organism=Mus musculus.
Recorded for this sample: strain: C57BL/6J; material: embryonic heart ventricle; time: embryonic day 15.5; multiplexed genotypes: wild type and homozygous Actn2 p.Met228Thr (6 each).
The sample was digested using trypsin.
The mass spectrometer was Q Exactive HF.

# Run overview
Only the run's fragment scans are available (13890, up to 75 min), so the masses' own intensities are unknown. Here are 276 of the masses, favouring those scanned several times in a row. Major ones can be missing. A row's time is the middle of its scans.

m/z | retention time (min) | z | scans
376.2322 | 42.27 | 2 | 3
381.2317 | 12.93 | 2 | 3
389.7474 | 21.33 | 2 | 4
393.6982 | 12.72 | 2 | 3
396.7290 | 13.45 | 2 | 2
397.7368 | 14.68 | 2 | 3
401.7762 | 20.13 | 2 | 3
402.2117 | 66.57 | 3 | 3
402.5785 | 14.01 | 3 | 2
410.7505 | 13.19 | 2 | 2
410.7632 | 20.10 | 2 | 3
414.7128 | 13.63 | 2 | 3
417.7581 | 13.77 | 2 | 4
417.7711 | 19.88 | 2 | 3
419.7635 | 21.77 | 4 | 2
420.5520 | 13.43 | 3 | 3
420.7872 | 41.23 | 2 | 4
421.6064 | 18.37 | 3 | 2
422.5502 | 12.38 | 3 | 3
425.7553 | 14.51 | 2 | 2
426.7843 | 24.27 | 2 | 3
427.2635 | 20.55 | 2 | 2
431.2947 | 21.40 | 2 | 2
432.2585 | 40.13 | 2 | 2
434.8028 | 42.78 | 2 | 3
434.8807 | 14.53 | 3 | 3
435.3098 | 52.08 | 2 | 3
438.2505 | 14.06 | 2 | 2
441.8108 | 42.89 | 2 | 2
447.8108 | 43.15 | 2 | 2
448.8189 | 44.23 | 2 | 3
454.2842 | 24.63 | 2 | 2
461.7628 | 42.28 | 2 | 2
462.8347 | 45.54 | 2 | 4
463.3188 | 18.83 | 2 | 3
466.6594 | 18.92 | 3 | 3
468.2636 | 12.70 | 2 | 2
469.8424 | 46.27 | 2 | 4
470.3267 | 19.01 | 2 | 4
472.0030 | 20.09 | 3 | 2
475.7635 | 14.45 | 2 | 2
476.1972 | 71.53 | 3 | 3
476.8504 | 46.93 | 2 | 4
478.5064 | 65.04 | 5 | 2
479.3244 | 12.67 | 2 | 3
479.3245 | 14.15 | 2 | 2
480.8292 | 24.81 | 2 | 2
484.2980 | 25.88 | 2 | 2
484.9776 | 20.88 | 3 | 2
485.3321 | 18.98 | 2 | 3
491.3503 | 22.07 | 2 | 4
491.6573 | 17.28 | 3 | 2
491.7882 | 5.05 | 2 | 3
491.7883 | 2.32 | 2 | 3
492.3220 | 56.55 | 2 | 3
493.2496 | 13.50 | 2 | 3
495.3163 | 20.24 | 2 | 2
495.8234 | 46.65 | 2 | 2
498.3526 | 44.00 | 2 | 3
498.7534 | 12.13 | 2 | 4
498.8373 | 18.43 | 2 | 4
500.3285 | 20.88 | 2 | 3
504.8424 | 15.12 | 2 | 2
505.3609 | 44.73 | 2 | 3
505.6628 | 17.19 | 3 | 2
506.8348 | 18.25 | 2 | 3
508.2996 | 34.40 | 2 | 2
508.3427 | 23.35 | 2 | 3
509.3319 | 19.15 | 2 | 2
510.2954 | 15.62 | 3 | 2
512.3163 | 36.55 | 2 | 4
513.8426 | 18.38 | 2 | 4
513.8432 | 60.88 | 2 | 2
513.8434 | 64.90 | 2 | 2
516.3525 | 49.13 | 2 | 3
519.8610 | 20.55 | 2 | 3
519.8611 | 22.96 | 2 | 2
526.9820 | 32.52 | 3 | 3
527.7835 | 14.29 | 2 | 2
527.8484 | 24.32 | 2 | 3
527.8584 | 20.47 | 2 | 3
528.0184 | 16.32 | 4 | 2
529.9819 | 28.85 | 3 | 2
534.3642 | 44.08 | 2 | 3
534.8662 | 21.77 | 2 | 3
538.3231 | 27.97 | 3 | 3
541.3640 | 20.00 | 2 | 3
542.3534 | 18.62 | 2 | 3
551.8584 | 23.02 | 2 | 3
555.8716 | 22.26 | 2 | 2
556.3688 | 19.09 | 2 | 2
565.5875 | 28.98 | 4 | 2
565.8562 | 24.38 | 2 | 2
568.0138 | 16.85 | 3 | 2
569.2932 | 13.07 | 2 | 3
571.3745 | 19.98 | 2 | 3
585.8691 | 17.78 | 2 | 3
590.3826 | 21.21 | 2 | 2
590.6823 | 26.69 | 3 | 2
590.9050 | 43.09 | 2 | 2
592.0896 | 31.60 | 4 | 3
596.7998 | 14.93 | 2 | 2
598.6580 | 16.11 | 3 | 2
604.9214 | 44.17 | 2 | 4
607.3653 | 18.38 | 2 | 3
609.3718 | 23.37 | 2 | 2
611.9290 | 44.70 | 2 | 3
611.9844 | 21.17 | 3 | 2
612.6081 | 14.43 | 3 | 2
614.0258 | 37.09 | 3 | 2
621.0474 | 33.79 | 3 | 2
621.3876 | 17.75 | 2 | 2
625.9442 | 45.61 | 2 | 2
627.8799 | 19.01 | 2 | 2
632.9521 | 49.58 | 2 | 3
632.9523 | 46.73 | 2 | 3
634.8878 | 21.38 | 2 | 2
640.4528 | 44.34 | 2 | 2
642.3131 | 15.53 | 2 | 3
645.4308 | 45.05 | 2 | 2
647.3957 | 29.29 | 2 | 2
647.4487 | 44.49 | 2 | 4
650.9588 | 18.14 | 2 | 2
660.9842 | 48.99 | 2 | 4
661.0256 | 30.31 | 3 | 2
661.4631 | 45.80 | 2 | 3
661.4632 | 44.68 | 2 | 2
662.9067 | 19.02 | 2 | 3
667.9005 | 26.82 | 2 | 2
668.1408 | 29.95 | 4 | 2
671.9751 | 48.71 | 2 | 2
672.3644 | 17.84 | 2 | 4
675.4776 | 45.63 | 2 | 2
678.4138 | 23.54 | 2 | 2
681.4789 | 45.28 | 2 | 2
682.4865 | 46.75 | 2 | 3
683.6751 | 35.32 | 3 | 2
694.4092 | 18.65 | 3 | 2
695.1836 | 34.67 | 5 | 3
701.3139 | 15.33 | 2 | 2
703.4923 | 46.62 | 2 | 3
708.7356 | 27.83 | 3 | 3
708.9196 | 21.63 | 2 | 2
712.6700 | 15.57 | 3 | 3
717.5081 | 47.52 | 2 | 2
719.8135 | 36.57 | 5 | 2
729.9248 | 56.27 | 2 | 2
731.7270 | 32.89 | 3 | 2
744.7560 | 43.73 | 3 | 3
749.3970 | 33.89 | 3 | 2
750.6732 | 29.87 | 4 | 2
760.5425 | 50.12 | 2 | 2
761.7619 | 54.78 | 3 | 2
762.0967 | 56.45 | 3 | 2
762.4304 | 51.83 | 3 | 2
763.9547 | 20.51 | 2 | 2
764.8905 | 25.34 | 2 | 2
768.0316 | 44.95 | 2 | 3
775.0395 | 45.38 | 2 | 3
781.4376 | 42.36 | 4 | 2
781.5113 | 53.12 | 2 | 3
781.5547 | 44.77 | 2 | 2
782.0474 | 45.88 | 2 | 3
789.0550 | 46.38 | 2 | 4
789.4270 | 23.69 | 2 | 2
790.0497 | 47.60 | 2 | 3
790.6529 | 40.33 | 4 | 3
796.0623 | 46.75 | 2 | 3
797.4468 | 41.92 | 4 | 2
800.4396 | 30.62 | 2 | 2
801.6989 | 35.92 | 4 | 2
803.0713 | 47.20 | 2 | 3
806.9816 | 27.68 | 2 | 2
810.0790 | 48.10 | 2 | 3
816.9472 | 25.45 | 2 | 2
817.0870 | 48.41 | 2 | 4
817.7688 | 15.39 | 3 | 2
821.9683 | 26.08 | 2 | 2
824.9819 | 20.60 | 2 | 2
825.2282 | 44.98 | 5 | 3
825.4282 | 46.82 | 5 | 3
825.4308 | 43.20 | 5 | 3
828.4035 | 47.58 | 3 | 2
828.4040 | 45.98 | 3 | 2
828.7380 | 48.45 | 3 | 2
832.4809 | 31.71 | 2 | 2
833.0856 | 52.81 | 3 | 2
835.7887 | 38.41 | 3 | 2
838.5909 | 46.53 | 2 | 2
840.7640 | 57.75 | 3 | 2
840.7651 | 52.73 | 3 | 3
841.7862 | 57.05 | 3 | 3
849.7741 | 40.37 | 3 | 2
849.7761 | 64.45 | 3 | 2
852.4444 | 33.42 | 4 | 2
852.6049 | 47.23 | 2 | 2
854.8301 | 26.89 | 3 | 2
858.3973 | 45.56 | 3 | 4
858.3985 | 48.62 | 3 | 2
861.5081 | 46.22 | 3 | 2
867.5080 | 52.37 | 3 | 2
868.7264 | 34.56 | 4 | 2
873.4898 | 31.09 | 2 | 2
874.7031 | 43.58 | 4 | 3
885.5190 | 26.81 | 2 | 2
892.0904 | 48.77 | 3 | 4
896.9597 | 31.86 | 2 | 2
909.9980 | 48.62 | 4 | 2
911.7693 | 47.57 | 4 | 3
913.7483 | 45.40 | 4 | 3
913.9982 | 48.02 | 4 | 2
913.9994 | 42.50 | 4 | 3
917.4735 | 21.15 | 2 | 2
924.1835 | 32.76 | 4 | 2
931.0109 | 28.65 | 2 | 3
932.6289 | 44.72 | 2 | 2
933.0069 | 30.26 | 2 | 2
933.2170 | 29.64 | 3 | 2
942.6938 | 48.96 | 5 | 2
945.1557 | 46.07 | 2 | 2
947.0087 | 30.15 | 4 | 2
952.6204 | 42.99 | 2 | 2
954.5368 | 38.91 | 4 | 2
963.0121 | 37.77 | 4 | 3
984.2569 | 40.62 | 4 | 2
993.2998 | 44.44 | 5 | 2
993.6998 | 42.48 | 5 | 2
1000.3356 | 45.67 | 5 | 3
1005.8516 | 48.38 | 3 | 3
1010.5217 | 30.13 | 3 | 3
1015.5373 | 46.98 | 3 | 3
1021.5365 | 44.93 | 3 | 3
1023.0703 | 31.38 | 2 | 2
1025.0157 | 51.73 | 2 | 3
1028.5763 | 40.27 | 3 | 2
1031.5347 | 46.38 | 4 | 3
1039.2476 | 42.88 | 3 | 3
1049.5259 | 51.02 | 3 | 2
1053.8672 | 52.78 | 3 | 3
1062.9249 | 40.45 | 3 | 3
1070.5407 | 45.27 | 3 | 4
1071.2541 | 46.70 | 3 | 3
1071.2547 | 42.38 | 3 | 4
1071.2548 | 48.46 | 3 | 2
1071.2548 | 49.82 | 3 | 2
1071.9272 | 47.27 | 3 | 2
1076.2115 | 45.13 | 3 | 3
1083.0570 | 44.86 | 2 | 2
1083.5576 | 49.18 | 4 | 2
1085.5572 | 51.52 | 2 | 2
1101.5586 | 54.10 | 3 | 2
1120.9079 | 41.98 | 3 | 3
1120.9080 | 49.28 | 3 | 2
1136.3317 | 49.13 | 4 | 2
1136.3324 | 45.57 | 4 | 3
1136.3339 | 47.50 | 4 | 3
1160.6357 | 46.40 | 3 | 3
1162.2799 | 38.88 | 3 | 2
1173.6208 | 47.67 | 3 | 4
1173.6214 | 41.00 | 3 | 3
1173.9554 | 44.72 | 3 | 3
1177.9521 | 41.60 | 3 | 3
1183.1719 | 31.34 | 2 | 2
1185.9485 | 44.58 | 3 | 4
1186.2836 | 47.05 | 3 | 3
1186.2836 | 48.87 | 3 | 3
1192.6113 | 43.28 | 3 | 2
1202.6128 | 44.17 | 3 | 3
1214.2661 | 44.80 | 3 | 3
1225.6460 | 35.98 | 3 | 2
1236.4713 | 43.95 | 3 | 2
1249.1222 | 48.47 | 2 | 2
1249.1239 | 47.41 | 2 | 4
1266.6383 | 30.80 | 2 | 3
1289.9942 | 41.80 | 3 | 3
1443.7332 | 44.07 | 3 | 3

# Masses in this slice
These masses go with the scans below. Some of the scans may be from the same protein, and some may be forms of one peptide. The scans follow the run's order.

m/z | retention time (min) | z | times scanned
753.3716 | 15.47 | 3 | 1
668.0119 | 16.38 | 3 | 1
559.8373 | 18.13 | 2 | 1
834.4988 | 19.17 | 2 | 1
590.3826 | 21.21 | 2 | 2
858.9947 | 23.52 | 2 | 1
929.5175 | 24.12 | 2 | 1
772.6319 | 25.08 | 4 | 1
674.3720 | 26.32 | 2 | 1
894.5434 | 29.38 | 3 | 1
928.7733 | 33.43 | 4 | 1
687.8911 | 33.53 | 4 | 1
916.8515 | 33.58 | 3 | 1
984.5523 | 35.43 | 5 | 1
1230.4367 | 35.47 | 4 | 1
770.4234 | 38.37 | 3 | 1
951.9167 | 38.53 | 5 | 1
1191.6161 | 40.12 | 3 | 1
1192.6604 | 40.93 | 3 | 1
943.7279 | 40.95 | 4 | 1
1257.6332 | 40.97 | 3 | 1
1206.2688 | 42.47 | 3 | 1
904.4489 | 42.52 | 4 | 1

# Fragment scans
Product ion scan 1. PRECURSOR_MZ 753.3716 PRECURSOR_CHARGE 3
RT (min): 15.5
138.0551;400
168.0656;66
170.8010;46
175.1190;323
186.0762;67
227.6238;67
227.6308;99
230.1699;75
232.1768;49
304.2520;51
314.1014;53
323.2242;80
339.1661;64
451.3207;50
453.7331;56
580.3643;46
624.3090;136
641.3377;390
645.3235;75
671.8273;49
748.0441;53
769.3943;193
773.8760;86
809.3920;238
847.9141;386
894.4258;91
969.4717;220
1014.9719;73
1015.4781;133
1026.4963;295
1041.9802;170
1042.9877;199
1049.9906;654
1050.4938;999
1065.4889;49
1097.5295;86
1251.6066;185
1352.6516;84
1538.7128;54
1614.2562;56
Matched peaks: 641.3377 y7; 847.9141 y19^2; 175.1190 y1; 1026.4963 y12; 809.3920 b15^2; 969.4717 y11; 769.3943 y9; 1251.6066 y15; 624.3090 y7-NH3; 894.4258 b17^2; 1097.5295 y13; 773.8760 b14^2; 1352.6516 y16; 645.3235 b11^2; 227.6238 y5-NH3^2; 339.1661 int(PAGP[Oxidation]); 453.7331 b6^2; 1538.7128 y18
Leading candidate: [TMTpro]-SGDRGETGPAGP[Oxidation]SGAP[Oxidation]GPAGAR [70%]

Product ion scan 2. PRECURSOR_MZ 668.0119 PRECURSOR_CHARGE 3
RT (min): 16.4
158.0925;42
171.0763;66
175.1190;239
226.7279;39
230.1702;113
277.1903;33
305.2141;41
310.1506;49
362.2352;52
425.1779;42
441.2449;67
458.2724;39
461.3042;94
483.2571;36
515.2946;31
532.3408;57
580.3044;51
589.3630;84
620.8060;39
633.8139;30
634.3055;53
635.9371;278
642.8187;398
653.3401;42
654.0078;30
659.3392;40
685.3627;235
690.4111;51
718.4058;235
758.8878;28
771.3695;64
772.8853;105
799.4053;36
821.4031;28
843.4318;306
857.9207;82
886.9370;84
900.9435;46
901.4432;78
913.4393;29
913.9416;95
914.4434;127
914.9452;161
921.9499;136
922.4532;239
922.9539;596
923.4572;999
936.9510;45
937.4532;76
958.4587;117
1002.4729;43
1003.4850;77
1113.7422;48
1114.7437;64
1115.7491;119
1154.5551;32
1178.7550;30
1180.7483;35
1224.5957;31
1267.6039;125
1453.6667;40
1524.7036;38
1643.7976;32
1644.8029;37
Matched peaks: 642.8187 y13^2; 843.4318 y9; 175.1190 y1; 718.4058 b5; 685.3627 y7; 1267.6039 y13-NH3; 958.4587 y10; 772.8853 b14^2; 461.3042 b2; 589.3630 b4; 857.9207 b16^2; 441.2449 y4-NH3; 171.0763 int(P[Oxidation]G); 771.3695 y16^2; 532.3408 b3; 634.3055 y13-NH3^2; 362.2352 b1; 690.4111 a5; 580.3044 b9^2; 158.0925 y1-NH3; 305.2141 intact tag; 659.3392 b11^2; 1453.6667 y15-NH3; 458.2724 y4; 1524.7036 y16-NH3; 1154.5551 y12-NH3; 515.2946 y5; 633.8139 y13-H2O^2
Leading candidate: [TMTpro]-GVAGEP[Oxidation]GRDGTP[Oxidation]GGP[Oxidation]GIR [75%]

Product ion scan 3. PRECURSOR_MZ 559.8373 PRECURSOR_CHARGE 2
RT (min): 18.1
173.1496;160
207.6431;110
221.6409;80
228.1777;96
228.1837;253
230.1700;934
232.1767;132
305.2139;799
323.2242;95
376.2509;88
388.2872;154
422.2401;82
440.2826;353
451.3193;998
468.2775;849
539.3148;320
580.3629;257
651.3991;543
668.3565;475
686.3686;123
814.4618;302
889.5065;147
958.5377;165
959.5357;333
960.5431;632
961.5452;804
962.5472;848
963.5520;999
Matched peaks: 451.3193 y1; 468.2775 b4; 305.2139 intact tag; 651.3991 y3; 668.3565 b6; 440.2826 a4; 539.3148 b5; 580.3629 y2
Leading candidate: [Acetyl]-IAQLAEK[TMTpro] [80%]

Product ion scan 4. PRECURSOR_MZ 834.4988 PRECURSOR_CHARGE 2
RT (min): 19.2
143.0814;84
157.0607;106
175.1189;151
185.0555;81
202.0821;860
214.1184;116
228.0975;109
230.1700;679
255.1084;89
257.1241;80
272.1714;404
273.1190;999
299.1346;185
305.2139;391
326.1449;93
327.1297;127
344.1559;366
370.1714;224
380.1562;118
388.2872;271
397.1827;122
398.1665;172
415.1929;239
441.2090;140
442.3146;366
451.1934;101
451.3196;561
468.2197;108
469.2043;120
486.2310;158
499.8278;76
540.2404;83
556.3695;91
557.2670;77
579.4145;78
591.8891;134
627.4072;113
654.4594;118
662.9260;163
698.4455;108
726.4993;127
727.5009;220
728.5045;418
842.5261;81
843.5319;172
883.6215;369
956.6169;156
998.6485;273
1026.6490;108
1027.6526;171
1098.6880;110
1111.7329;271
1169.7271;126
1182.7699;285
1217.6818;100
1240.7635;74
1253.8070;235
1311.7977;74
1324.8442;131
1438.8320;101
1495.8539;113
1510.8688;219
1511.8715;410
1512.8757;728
Matched peaks: none made
Leading candidate: unknown

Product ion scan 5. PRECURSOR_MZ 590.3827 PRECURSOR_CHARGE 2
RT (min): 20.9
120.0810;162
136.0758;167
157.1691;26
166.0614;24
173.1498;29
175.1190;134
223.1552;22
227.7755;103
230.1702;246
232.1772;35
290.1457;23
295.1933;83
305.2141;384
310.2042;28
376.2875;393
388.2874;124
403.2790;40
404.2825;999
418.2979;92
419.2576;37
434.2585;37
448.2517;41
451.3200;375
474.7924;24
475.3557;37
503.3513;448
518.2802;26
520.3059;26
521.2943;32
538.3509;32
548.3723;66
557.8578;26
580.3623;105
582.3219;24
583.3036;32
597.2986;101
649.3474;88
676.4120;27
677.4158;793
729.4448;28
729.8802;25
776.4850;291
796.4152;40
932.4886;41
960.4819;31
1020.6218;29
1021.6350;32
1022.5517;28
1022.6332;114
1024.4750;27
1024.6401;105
Matched peaks: none made
Leading candidate: no peptide assigned

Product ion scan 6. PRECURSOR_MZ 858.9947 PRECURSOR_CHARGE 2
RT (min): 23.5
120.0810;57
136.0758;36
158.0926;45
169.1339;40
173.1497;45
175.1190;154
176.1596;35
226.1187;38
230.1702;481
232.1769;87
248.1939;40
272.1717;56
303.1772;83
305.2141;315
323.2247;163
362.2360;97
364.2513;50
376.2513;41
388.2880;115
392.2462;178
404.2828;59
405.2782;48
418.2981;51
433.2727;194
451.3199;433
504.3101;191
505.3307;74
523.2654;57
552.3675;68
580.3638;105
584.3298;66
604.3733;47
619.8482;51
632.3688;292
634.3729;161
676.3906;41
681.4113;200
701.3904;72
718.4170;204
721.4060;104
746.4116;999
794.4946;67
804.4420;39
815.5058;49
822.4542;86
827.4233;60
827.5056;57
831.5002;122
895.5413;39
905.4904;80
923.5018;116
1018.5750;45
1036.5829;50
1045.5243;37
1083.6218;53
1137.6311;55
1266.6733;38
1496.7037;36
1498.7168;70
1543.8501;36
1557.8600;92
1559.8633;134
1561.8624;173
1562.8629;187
Matched peaks: 451.3199 y1; 305.2141 intact tag; 681.4113 y3; 392.2462 b1; 634.3729 b3; 923.5018 b6; 580.3638 y2; 721.4060 b4; 822.4542 b5; 905.4904 b6-H2O; 505.3307 b2; 794.4946 y4; 1137.6311 b8; 1083.6218 y7; 1036.5829 b7; 364.2513 a1; 1018.5750 b7-H2O; 895.5413 y5; 804.4420 b5-H2O; 1266.6733 b9
Leading candidate: [TMTpro]-SLESTTLTEK[TMTpro] [99%]

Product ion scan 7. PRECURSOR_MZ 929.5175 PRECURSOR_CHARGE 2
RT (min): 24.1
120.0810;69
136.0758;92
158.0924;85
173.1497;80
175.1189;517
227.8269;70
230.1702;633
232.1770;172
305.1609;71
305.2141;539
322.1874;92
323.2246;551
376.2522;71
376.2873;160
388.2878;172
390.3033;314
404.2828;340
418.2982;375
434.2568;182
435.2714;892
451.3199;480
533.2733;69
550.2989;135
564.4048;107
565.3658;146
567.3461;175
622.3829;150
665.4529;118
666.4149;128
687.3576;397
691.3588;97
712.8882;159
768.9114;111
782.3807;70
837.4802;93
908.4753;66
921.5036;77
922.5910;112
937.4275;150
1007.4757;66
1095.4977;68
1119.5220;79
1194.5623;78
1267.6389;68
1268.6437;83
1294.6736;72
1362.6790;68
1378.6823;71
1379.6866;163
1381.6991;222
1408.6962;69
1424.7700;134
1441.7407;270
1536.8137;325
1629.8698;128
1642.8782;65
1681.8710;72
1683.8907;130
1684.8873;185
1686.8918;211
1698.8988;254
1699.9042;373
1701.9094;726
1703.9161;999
Matched peaks: 305.2141 intact tag; 451.3199 y1; 404.2828 b1; 567.3461 b2; 376.2873 a1; 622.3829 y3; 565.3658 y2; 666.4149 b3; 837.4802 b5; 136.0758 immonium Y; 908.4753 y6
Leading candidate: [TMTpro]-VYVGNLGNN[Deamidated]GNK[TMTpro] [80%]; else [TMTpro]-VYVGNLGN[Deamidated]NGNK[TMTpro] [10%]
The fragments leave the site open.

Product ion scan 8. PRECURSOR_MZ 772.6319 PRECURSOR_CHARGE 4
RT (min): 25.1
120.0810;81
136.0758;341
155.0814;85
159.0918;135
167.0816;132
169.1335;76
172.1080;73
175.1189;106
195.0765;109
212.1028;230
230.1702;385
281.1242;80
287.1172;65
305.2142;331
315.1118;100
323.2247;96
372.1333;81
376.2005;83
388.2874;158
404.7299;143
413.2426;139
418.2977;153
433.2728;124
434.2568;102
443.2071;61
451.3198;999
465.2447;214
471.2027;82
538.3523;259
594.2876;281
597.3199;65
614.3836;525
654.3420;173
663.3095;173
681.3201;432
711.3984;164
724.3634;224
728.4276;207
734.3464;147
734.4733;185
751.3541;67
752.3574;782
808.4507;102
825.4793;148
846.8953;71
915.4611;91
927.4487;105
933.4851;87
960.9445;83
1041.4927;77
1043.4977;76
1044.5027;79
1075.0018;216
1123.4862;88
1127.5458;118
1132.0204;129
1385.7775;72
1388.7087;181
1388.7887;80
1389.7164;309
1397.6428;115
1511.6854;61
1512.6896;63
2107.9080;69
Matched peaks: 451.3198 y1; 752.3574 b4; 614.3836 y2; 681.3201 b3; 136.0758 immonium Y; 305.2142 intact tag; 594.2876 b2; 212.1028 int(NP); 724.3634 a4; 1075.0018 b16^2; 465.2447 b1; 728.4276 y3; 663.3095 b3-H2O; 711.3984 y3-NH3; 825.4793 y4; 734.3464 b4-H2O; 404.7299 y4-NH3^2; 413.2426 y4^2; 159.0918 immonium W; 1132.0204 b17^2; 808.4507 y4-NH3; 315.1118 int(PGC[Carbamidomethyl]); 1123.4862 b8; 933.4851 y12^2; 155.0814 int(PG); 960.9445 b14^2; 471.2027 int(PGC[Carbamidomethyl]GV); 372.1333 int(PGC[Carbamidomethyl]G); 846.8953 b12^2
Leading candidate: [TMTpro]-C[Carbamidomethyl]ESAPGC[Carbamidomethyl]GVWQRPMIDNPNYK[TMTpro] [99%]

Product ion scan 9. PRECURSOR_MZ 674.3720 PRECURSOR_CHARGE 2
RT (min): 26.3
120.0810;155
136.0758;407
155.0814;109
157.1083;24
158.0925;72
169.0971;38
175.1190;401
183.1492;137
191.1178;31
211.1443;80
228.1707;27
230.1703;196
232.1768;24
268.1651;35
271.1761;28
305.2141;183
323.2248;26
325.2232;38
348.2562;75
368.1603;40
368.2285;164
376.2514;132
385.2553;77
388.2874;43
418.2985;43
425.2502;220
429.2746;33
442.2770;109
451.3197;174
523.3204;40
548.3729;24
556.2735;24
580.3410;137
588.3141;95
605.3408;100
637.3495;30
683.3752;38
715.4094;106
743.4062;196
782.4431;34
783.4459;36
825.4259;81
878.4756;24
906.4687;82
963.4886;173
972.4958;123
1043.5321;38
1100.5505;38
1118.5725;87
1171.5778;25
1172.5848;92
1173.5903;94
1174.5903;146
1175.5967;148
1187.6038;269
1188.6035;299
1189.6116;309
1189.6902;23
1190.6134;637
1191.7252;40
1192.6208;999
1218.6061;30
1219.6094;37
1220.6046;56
Matched peaks: 136.0758 immonium Y; 175.1190 y1; 425.2502 y4-NH3; 743.4062 b4; 305.2141 intact tag; 963.4886 b6; 368.2285 y3-NH3; 120.0810 immonium F; 580.3410 b3; 376.2514 b1; 972.4958 y8; 442.2770 y4; 715.4094 a4; 605.3408 y5; 588.3141 y5-NH3; 906.4687 b5; 825.4259 y7; 385.2553 y3; 348.2562 a1; 158.0925 y1-NH3; 368.1603 int(FGY); 523.3204 b2; 268.1651 int(GPL); 271.1761 y2-NH3; 157.1083 y1-H2O; 878.4756 a5
Leading candidate: [TMTpro]-AFGYYGPLR [99%]

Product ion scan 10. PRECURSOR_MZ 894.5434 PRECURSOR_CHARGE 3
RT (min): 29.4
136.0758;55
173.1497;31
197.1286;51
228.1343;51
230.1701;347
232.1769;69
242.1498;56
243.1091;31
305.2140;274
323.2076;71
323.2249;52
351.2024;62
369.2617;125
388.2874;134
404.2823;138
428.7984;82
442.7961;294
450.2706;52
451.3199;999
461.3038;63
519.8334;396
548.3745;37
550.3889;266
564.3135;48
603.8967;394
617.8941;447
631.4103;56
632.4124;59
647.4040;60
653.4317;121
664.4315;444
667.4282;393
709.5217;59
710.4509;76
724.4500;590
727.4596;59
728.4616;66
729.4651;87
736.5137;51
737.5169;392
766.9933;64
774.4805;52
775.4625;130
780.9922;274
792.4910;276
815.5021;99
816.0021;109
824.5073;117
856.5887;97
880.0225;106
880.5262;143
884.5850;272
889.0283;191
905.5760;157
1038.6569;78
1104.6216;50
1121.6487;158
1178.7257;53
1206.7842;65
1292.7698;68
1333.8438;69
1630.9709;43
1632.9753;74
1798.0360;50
Matched peaks: 451.3199 y1; 724.4500 b8^2; 617.8941 b6^2; 664.4315 y3; 519.8334 b4^2; 667.4282 b7^2; 737.5169 b1; 442.7961 b2^2; 792.4910 y4; 780.9922 b9^2; 305.2140 intact tag; 884.5850 b2; 550.3889 y2; 889.0283 b11^2; 1121.6487 y7; 905.5760 y5; 880.5262 b11-H2O^2 M+1; 775.4625 y4-NH3; 369.2617 b1^2; 824.5073 b10^2; 816.0021 b10-NH3^2; 880.0225 b11-H2O^2; 815.5021 b10-H2O^2; 856.5887 a2; 1038.6569 b4; 1333.8438 b7; 351.2024 int(PGPV); 647.4040 y3-NH3; 709.5217 a1; 242.1498 int(IQ); 450.2706 int(PGPVV); 774.4805 y4-H2O; 197.1286 int(PV); 228.1343 int(NL); 1104.6216 y7-NH3; 1798.0360 y14; 564.3135 int(PGPVVN); 1630.9709 b10-NH3; 243.1091 int(QN)
Leading candidate: [TMTpro]-K[TMTpro]FPGPVVNLSEIQNVK[TMTpro] [99%]

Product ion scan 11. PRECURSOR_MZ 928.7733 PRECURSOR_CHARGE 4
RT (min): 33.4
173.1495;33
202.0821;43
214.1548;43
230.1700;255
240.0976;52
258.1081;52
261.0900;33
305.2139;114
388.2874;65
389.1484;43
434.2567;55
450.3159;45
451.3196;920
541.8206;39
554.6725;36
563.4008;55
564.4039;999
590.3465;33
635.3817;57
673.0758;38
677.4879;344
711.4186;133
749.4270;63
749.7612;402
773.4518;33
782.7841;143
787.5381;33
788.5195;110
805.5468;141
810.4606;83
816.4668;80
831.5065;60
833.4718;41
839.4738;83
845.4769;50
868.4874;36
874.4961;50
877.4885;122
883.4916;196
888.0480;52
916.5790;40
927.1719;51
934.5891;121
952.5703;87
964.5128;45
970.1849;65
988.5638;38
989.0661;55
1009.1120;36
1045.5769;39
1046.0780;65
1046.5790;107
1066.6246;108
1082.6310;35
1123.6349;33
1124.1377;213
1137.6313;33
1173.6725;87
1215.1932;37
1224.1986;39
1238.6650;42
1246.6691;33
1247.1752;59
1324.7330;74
Matched peaks: 451.3196 y1; 749.7612 b11^3; 1124.1377 b11^2; 305.2139 intact tag; 1046.5790 b10^2 M+1; 1046.0780 b10^2; 434.2567 b1
Leading candidate: [TMTpro]-EK[TMTpro]C[Carbamidomethyl]SDITK[TMTpro]ESRPPDFLSISASK[TMTpro] [45%]

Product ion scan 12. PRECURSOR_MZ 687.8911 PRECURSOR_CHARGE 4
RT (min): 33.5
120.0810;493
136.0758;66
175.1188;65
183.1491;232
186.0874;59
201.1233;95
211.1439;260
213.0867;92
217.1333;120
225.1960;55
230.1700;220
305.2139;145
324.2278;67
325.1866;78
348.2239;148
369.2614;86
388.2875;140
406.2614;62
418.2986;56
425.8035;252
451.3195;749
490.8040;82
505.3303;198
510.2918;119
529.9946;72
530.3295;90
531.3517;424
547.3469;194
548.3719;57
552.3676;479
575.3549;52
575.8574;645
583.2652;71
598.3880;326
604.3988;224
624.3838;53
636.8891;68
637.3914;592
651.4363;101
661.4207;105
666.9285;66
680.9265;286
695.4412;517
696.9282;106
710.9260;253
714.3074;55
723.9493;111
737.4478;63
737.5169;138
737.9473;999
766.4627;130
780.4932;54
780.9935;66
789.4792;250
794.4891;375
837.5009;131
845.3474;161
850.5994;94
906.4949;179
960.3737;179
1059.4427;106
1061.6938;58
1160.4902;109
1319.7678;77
Matched peaks: 451.3195 y1; 637.3914 b6^2; 695.4412 y3; 120.0810 immonium F; 531.3517 b4^2; 598.3880 y2; 710.9260 b7^2; 425.8035 b2^2; 906.4949 b10^2; 348.2239 y3^2; 305.2139 intact tag; 737.5169 b1; 850.5994 b2; 369.2614 b1^2; 325.1866 int(IPN); 1061.6938 b4
Leading candidate: [TMTpro]-K[TMTpro]IPNPDFFEDLEPFK[TMTpro] [99%]
Likely co-fragmented peptide: [TMTpro]-TVVGQITVDMMYGGMR, charge 3, m/z 688.02; its peaks: 175.1188 y1; 505.3303 b2; 583.2652 y5; 604.3988 b3; 661.4207 b4; 714.3074 y6; 789.4792 b5; 845.3474 y7; 960.3737 y8; 1059.4427 y9; 1160.4902 y10

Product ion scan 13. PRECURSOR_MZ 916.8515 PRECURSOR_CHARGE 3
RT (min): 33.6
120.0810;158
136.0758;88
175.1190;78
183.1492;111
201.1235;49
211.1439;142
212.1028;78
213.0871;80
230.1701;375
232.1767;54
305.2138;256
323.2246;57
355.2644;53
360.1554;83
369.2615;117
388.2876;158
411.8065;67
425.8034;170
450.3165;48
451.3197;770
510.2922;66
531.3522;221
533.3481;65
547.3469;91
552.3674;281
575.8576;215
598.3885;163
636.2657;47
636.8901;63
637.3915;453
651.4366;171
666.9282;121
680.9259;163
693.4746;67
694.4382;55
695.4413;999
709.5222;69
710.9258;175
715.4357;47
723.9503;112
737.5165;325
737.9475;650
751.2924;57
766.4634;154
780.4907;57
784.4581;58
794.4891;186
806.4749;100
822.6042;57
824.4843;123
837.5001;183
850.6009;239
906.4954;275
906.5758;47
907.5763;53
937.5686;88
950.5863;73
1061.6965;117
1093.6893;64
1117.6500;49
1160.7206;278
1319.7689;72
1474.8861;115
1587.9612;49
Same neutral mass as scan 12, in a different charge state and at about the same time. Shared peaks include that scan's b4, b4^2, b6^2, b7^2, b10^2, y1, y2 and y3.
Matched peaks: 695.4413 y3; 451.3197 y1; 637.3915 b6^2; 737.5165 b1; 906.4954 b10^2; 305.2138 intact tag; 850.6009 b2; 531.3522 b4^2; 710.9258 b7^2; 425.8034 b2^2; 598.3885 y2; 120.0810 immonium F; 211.1439 int(IP); 824.4843 y4; 369.2615 b1^2; 1061.6965 b4; 183.1492 int(IP-CO); 806.4749 y4-H2O; 937.5686 y5; 360.1554 int(PDF); 213.0871 int(PD); 212.1028 int(PN); 709.5222 a1; 784.4581 b8^2; 751.2924 int(PDFFED); 822.6042 a2; 636.2657 int(PDFFE)
Leading candidate: [TMTpro]-K[TMTpro]IPNPDFFEDLEPFK[TMTpro] [99%]
Likely co-fragmented peptide: [TMTpro]-K[TMTpro]EGGLGPLNIPLLADVTK[TMTpro], charge 3, m/z 916.57; its peaks: 552.3674 y2; 651.4366 y3; 766.4634 y4; 837.5001 y5; 950.5863 y6; 1093.6893 b5; 1160.7206 y8; 1474.8861 b9

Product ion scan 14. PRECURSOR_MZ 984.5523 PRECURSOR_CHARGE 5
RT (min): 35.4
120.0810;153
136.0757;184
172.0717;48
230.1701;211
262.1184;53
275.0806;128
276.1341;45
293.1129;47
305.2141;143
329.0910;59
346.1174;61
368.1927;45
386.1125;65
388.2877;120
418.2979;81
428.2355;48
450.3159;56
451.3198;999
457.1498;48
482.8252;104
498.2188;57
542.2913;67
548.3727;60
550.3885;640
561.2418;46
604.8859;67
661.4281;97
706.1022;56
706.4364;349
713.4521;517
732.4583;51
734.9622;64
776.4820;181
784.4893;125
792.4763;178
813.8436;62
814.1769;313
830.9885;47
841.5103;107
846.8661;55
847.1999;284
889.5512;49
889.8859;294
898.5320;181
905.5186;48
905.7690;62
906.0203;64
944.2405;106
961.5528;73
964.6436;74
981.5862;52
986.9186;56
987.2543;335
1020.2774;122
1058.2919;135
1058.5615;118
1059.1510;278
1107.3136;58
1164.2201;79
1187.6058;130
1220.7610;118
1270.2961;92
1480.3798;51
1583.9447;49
Matched peaks: 451.3198 y1; 550.3885 y2; 713.4521 y3; 706.4364 b10^3; 987.2543 b17^3; 814.1769 b13^3; 889.8859 b15^3; 847.1999 b14^3; 1059.1510 b10^2; 136.0757 immonium Y; 776.4820 b12^3; 898.5320 y6; 792.4763 b8^2; 120.0810 immonium F; 305.2141 intact tag; 1058.2919 b19^3; 1187.6058 y8; 275.0806 int(C[Carbamidomethyl]GG); 784.4893 y4; 1020.2774 b18^3; 1220.7610 b13^2; 1058.5615 y7; 841.5103 y5; 944.2405 b16^3; 482.8252 b3^2; 661.4281 b6^2; 1270.2961 b14^2; 418.2979 b1; 1164.2201 b12^2; 964.6436 b3; 604.8859 b5^2; 734.9622 b7^2; 346.1174 int(C[Carbamidomethyl]GGA); 1107.3136 b20^3; 262.1184 int(NF); 1480.3798 b17^2; 1583.9447 b8; 172.0717 int(NG); 293.1129 int(YE); 276.1341 int(FQ)
Leading candidate: [TMTpro]-LNK[TMTpro]PFLFDTK[TMTpro]PLIVQYEVNFQNGIEC[Carbamidomethyl]GGAYVK[TMTpro] [99%]

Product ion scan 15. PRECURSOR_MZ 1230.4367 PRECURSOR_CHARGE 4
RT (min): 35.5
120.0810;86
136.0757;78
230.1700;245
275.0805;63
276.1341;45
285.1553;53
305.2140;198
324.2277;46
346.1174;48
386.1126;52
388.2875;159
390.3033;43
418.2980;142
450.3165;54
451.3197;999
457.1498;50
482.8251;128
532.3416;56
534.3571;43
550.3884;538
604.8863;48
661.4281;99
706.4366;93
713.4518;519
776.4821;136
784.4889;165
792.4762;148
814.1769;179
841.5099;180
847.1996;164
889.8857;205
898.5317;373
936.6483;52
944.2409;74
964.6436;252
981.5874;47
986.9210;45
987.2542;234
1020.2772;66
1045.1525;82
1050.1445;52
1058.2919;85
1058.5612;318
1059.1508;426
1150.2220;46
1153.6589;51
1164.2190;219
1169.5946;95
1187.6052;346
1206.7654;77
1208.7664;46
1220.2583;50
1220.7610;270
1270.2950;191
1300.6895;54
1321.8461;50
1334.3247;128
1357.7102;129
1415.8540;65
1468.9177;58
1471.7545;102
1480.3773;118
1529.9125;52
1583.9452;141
The same neutral mass as scan 14, in a different charge state and at about the same time. Recurring here: that scan's y1, y2, y3, y4, y5, y6, y7 and y8.
Matched peaks: 451.3197 y1; 550.3884 y2; 713.4518 y3; 1059.1508 b10^2; 898.5317 y6; 1187.6052 y8; 1058.5612 y7; 1220.7610 b13^2; 964.6436 b3; 987.2542 b17^3; 1164.2190 b12^2; 889.8857 b15^3; 305.2140 intact tag; 1270.2950 b14^2; 841.5099 y5; 814.1769 b13^3; 784.4889 y4; 847.1996 b14^3; 792.4762 b8^2; 418.2980 b1; 1583.9452 b8; 776.4821 b12^3; 1357.7102 y10; 482.8251 b3^2; 1334.3247 b15^2; 1480.3773 b17^2; 1471.7545 y11; 661.4281 b6^2; 1169.5946 y8-H2O; 706.4366 b10^3; 120.0810 immonium F; 1058.2919 b19^3; 136.0757 immonium Y; 944.2409 b16^3; 1020.2772 b18^3; 1415.8540 b16^2; 275.0805 int(C[Carbamidomethyl]GG); 1468.9177 b7; 532.3416 b2; 1300.6895 y9; 285.1553 int(NGI); 936.6483 a3; 1529.9125 b18^2; 1050.1445 b10-H2O^2; 1321.8461 b6; 604.8863 b5^2; 346.1174 int(C[Carbamidomethyl]GGA); 1208.7664 b5; 324.2277 int(PLI); 276.1341 int(FQ); 534.3571 int(TK[TMTpro]); 390.3033 a1
Leading candidate: [TMTpro]-LNK[TMTpro]PFLFDTK[TMTpro]PLIVQYEVNFQNGIEC[Carbamidomethyl]GGAYVK[TMTpro] [99%]

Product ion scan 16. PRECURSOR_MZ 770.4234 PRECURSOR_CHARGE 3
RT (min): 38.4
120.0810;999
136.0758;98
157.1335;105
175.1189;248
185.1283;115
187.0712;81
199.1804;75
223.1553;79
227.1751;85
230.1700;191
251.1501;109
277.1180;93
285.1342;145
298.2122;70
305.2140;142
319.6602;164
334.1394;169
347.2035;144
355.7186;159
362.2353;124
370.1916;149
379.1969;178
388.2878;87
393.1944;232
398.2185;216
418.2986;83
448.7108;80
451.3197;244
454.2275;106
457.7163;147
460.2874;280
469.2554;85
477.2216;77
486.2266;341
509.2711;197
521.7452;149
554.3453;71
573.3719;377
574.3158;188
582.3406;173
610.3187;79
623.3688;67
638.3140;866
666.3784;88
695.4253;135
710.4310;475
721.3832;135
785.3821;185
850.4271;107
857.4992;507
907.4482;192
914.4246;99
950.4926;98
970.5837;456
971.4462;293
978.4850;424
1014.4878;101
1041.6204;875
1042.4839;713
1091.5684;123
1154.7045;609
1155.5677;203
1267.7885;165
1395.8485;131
Matched peaks: 120.0810 immonium F; 1041.6204 y9; 638.3140 b3; 1042.4839 b7; 1154.7045 y10; 857.4992 y7; 710.4310 y6; 970.5837 y8; 978.4850 b7-CH4SO; 573.3719 y5; 971.4462 b6; 460.2874 y4; 175.1189 y1; 398.2185 int(LFH); 1155.5677 b8; 509.2711 b2; 907.4482 b6-CH4SO; 574.3158 b3-CH4SO; 785.3821 b4; 334.1394 int(FEG); 1267.7885 y11; 355.7186 y6^2; 285.1342 int(FH); 347.2035 y3; 305.2140 intact tag; 721.3832 b4-CH4SO; 1395.8485 y13; 362.2353 b1; 1091.5684 b8-CH4SO; 185.1283 int(AI); 251.1501 int(HL); 850.4271 b5-CH4SO; 157.1335 int(AI-CO); 1014.4878 a7; 914.4246 b5; 277.1180 int(EF); 227.1751 int(II); 469.2554 int(ALFH); 187.0712 int(EG); 610.3187 a3; 223.1553 int(HL-CO); 199.1804 int(II-CO); 298.2122 int(AII)
Leading candidate: [TMTpro]-GM[Oxidation]EFEGAIIALFHLLATR [99%]

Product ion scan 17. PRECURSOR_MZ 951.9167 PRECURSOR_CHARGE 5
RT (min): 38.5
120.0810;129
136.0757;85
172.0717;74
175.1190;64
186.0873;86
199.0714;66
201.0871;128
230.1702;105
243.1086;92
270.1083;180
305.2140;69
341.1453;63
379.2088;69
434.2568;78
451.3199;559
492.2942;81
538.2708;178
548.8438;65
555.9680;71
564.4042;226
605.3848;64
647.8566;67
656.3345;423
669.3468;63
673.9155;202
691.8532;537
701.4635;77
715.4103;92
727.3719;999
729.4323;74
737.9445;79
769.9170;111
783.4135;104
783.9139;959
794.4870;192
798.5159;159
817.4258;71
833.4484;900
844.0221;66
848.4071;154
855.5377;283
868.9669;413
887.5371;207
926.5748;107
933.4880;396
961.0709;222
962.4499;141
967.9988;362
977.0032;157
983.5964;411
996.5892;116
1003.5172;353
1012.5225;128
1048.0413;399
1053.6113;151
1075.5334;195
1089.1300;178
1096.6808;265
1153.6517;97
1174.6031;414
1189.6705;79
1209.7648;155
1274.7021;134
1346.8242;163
Matched peaks: none made
Leading candidate: unassigned

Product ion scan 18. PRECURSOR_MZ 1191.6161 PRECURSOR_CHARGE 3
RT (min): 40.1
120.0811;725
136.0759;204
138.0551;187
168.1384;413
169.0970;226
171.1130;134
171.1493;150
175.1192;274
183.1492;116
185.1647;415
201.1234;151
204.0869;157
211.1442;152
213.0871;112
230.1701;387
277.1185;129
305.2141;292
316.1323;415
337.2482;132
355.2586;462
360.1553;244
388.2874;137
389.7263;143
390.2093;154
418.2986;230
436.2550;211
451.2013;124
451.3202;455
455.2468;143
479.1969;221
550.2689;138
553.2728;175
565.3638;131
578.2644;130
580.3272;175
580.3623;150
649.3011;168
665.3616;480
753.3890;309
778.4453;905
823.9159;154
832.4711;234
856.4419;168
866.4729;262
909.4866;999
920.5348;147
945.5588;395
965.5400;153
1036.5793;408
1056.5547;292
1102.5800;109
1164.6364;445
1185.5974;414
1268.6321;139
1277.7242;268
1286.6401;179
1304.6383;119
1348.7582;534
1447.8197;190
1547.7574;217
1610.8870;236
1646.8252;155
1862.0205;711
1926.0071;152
Matched peaks: none made
Leading candidate: unassigned

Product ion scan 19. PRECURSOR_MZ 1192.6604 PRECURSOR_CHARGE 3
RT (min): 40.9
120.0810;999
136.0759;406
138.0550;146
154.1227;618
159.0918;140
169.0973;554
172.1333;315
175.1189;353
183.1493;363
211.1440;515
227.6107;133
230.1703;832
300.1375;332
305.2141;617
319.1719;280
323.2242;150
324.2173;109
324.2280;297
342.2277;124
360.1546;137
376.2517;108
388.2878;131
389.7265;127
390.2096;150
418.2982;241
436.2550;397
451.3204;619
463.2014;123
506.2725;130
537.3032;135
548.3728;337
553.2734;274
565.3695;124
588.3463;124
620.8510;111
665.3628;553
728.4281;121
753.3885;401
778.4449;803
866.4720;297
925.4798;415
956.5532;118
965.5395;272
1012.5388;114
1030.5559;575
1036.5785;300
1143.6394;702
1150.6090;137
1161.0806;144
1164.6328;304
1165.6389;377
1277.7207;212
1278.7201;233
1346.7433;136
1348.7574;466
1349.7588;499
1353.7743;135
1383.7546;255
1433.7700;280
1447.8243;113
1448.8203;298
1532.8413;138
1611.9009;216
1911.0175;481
Matched peaks: 120.0810 immonium F; 1143.6394 b7; 305.2141 intact tag; 1030.5559 b6; 136.0759 immonium Y; 175.1189 y1; 324.2280 int(IPI); 418.2982 b1; 1353.7743 b9; 565.3695 b2; 728.4281 b3; 956.5532 y9-CH4SO; 1012.5388 b6-H2O
Leading candidate: [TMTpro]-LFYTSNIPIILQSALVSN[Deamidated]LYVISQM[Oxidation]LSAR [60%]; else [TMTpro]-LFYTSNIPIILQ[Deamidated]SALVSNLYVISQM[Oxidation]LSAR [20%]; else [TMTpro]-LFYTSNIPIILQSALVSNLYVISQ[Deamidated]M[Oxidation]LSAR [5%]

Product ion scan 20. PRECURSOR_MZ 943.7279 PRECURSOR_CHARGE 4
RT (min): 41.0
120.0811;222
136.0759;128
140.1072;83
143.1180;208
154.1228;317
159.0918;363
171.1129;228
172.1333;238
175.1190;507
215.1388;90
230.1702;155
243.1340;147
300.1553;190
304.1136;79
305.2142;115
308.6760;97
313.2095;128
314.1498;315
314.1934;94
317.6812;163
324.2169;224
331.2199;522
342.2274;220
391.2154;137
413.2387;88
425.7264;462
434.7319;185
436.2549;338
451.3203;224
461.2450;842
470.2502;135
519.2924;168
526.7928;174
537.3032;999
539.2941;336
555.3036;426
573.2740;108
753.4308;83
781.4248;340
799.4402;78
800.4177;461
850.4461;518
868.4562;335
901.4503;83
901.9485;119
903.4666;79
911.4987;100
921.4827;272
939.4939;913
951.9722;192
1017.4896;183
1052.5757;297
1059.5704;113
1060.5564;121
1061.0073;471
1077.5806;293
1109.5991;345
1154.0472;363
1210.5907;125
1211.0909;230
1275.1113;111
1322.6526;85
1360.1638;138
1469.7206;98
Matched peaks: 537.3032 b2; 939.4939 b6; 331.2199 y2; 850.4461 b5-H2O; 175.1190 y1; 1061.0073 y18^2; 800.4177 y13^2; 159.0918 immonium W; 1154.0472 y19^2; 1109.5991 b8; 781.4248 b4; 436.2549 b1; 539.2941 y9^2; 868.4562 b5; 1052.5757 b7; 1077.5806 y9; 921.4827 b6-H2O; 1211.0909 y20^2 M+1; 171.1129 int(IG); 120.0811 immonium F; 143.1180 int(IG-CO); 951.9722 y16^2; 300.1553 int(GLE); 1017.4896 y17^2; 519.2924 b2-H2O; 243.1340 y4-H2O^2; 1360.1638 y23^2; 313.2095 y2-H2O; 1210.5907 y20^2; 1060.5564 y9-NH3; 901.9485 y15^2 M+1; 305.2142 intact tag; 1059.5704 y9-H2O; 1275.1113 y21^2; 573.2740 y5-NH3; 911.4987 a6; 1469.7206 y12-NH3; 314.1934 y2-NH3; 413.2387 int(IGLE); 1322.6526 y11-NH3; 753.4308 a4; 901.4503 y15^2; 304.1136 int(TSD); 799.4402 y7-NH3
Leading candidate: [TMTpro]-MTPFSAIGLELWSMTSDIFFDNFIISGDRR via the M+1 peak [99%]

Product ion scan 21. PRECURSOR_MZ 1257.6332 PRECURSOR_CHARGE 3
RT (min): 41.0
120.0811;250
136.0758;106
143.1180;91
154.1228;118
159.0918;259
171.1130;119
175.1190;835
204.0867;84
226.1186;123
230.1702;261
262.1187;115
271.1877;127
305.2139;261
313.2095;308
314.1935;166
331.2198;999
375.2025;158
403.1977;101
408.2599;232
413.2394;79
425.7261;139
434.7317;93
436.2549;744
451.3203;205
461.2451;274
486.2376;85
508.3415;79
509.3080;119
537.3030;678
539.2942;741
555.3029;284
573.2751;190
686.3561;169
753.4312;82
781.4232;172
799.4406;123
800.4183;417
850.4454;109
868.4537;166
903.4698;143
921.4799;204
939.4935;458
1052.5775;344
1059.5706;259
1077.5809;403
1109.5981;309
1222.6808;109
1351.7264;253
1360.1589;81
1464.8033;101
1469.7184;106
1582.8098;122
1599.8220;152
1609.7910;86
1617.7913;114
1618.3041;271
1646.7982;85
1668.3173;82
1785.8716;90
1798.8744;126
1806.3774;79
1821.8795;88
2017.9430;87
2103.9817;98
Matched peaks: 331.2198 y2; 175.1190 y1; 436.2549 b1; 539.2942 y9^2; 537.3030 b2; 939.4935 b6; 800.4183 y13^2; 1077.5809 y9; 1052.5775 b7; 1109.5981 b8; 313.2095 y2-H2O; 1618.3041 y28^2 M+1; 305.2139 intact tag; 1059.5706 y9-H2O; 159.0918 immonium W; 1351.7264 b10; 120.0811 immonium F; 408.2599 a1; 921.4799 b6-H2O; 573.2751 y5-NH3; 781.4232 b4; 686.3561 y6-NH3; 868.4537 b5; 314.1935 y2-NH3; 375.2025 int(NFI); 1599.8220 y13; 1798.8744 b29^2; 799.4406 y7-NH3; 1582.8098 y13-NH3; 171.1130 int(IG); 509.3080 a2; 262.1187 int(NF); 1617.7913 y28^2; 850.4454 b5-H2O; 1222.6808 b9; 1469.7184 y12-NH3; 1464.8033 b11; 403.1977 int(PFSA); 2103.9817 y18-NH3; 143.1180 int(IG-CO); 486.2376 y4-NH3; 753.4312 a4; 1668.3173 y29^2; 1360.1589 y23^2; 413.2394 int(IGLE)
Leading candidate: [TMTpro]-MTPFSAIGLELWSMTSDIFFDNFIISGDRR [90%]

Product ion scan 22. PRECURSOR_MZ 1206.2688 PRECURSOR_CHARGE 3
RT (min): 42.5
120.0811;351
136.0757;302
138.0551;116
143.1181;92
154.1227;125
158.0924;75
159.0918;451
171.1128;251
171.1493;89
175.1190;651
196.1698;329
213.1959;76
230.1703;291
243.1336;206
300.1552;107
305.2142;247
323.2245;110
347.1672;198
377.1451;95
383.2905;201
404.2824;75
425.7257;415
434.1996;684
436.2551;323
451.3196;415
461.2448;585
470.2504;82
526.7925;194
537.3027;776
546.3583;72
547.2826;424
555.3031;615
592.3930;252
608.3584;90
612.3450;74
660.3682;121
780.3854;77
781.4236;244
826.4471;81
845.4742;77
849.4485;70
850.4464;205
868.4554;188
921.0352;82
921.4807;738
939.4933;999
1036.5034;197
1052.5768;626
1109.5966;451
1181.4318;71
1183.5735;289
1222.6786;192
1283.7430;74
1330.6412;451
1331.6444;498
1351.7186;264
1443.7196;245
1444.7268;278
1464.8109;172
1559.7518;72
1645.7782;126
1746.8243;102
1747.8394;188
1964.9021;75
Matched peaks: 939.4933 b6; 537.3027 b2; 921.4807 y8; 434.1996 y4; 175.1190 y1; 1052.5768 b7; 461.2448 y8^2; 1331.6444 y11 M+1; 159.0918 immonium W; 1109.5966 b8; 1330.6412 y11; 547.2826 y5; 120.0811 immonium F; 436.2551 b1; 1183.5735 y10; 1444.7268 y12 M+1; 1351.7186 b10; 171.1128 int(IG); 305.2142 intact tag; 1443.7196 y12; 781.4236 b4; 243.1336 int(LE); 850.4464 b5-H2O; 347.1672 y3; 1036.5034 y9; 1222.6786 b9; 868.4554 b5; 1747.8394 y15 M+1; 1464.8109 b11; 1645.7782 y14; 660.3682 y6; 300.1552 int(GLE); 1746.8243 y15; 377.1451 int(FDN); 143.1181 int(IG-CO); 158.0924 y1-NH3; 1964.9021 y17
Leading candidate: [TMTpro]-MTPFSAIGLELWSMTSDIFFDNFIISGDR via the M+2 peak [99%]

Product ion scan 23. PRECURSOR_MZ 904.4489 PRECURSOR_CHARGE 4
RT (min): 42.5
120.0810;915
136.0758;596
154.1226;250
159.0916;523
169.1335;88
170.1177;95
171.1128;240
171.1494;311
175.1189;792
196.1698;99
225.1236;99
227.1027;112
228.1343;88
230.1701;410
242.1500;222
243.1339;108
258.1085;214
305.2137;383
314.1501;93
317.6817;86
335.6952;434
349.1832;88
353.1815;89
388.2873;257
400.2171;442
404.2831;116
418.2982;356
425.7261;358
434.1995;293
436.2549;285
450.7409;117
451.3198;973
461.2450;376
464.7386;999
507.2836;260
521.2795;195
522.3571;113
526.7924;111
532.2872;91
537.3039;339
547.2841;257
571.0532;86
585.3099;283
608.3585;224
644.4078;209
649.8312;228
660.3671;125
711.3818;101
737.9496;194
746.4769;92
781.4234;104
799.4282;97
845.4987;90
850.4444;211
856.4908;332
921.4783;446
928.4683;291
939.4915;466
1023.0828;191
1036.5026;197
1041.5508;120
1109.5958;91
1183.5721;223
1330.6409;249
Against scan 21, this peptide measures about 156.11 Da lighter. The peaks in common include scan 21's b1, b2, b4, b6, b8 and y1. Shifted by that mass, divided by the ion's charge: that scan's y9 to 921.4783 (y8 here), y9^2 to 461.2450 (y8^2 here).
Matched peaks: 120.0810 immonium F; 175.1189 y1; 159.0916 immonium W; 939.4915 b6; 921.4783 y8; 305.2137 intact tag; 461.2450 y8^2; 537.3039 b2; 434.1995 y4; 436.2549 b1; 547.2841 y5; 1330.6409 y11; 1183.5721 y10; 242.1500 int(AIG); 850.4444 b5-H2O; 1036.5026 y9; 660.3671 y6; 781.4234 b4; 1109.5958 b8
Leading candidate: [TMTpro]-MTPFSAIGLELWSMTSDIFFDNFIISGDR [90%]

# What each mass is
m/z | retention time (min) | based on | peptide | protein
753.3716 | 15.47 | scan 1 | [TMTpro]-SGDRGETGPAGP[Oxidation]SGAP[Oxidation]GPAGAR (uncertain) | Col3a1, if the peptide is right
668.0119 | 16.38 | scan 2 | [TMTpro]-GVAGEP[Oxidation]GRDGTP[Oxidation]GGP[Oxidation]GIR (uncertain) | Col3a1, if the peptide is right
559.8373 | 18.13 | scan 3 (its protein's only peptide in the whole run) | [Acetyl]-IAQLAEK[TMTpro] (uncertain) | Msh4, if the peptide is right (rests on one peptide)
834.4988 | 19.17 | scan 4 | not assigned | -
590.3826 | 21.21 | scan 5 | not assigned | -
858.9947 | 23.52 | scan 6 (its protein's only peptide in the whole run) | [TMTpro]-SLESTTLTEK[TMTpro] | Csrp2 (rests on one peptide)
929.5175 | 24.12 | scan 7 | [TMTpro]-VYVGNLGNN[Deamidated]GNK[TMTpro] (site uncertain) | Srsf3
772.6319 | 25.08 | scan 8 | [TMTpro]-C[Carbamidomethyl]ESAPGC[Carbamidomethyl]GVWQRPMIDNPNYK[TMTpro] | Canx
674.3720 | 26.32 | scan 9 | [TMTpro]-AFGYYGPLR | Srsf3
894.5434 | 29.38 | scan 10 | [TMTpro]-K[TMTpro]FPGPVVNLSEIQNVK[TMTpro] | Smpx
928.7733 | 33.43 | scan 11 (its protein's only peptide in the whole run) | [TMTpro]-EK[TMTpro]C[Carbamidomethyl]SDITK[TMTpro]ESRPPDFLSISASK[TMTpro] (only a guess) | Bbx, if the peptide is right (rests on one peptide)
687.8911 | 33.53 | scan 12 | [TMTpro]-K[TMTpro]IPNPDFFEDLEPFK[TMTpro] | Canx
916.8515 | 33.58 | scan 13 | [TMTpro]-K[TMTpro]IPNPDFFEDLEPFK[TMTpro] | Canx
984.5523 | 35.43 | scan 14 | [TMTpro]-LNK[TMTpro]PFLFDTK[TMTpro]PLIVQYEVNFQNGIEC[Carbamidomethyl]GGAYVK[TMTpro] | Canx
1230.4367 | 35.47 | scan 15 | [TMTpro]-LNK[TMTpro]PFLFDTK[TMTpro]PLIVQYEVNFQNGIEC[Carbamidomethyl]GGAYVK[TMTpro] | Canx
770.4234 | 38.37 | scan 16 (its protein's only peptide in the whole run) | [TMTpro]-GM[Oxidation]EFEGAIIALFHLLATR | Sec61a1 (rests on one peptide)
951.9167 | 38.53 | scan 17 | not assigned | -
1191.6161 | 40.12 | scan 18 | not assigned | -
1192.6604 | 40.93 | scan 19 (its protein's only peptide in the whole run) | [TMTpro]-LFYTSNIPIILQSALVSN[Deamidated]LYVISQM[Oxidation]LSAR (uncertain) | Sec61a1 (rests on one peptide)
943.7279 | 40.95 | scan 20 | [TMTpro]-MTPFSAIGLELWSMTSDIFFDNFIISGDRR via the M+1 peak | Canx
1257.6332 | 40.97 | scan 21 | [TMTpro]-MTPFSAIGLELWSMTSDIFFDNFIISGDRR | Canx
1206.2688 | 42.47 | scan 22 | [TMTpro]-MTPFSAIGLELWSMTSDIFFDNFIISGDR via the M+2 peak | Canx
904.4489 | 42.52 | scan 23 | [TMTpro]-MTPFSAIGLELWSMTSDIFFDNFIISGDR | Canx

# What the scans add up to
- Scans 7 and 9: 2 peptides of Serine/arginine-rich splicing factor 3 (Srsf3, P84104). These scans cover residues 12-23 and 29-37 of its 164 residues.
- Scans 8, 12, 13, 14, 15, 20, 21, 22 and 23: 5 peptides of Calnexin (Canx, P35564). These scans cover residues 136-167, 361-381 and 402-446 of its 591 residues.
- Scans 16 and 19: 2 peptides of Protein transport protein Sec61 subunit alpha isoform 1 (Sec61a1, P61620). These scans cover residues 206-223 and 283-311 of its 476 residues.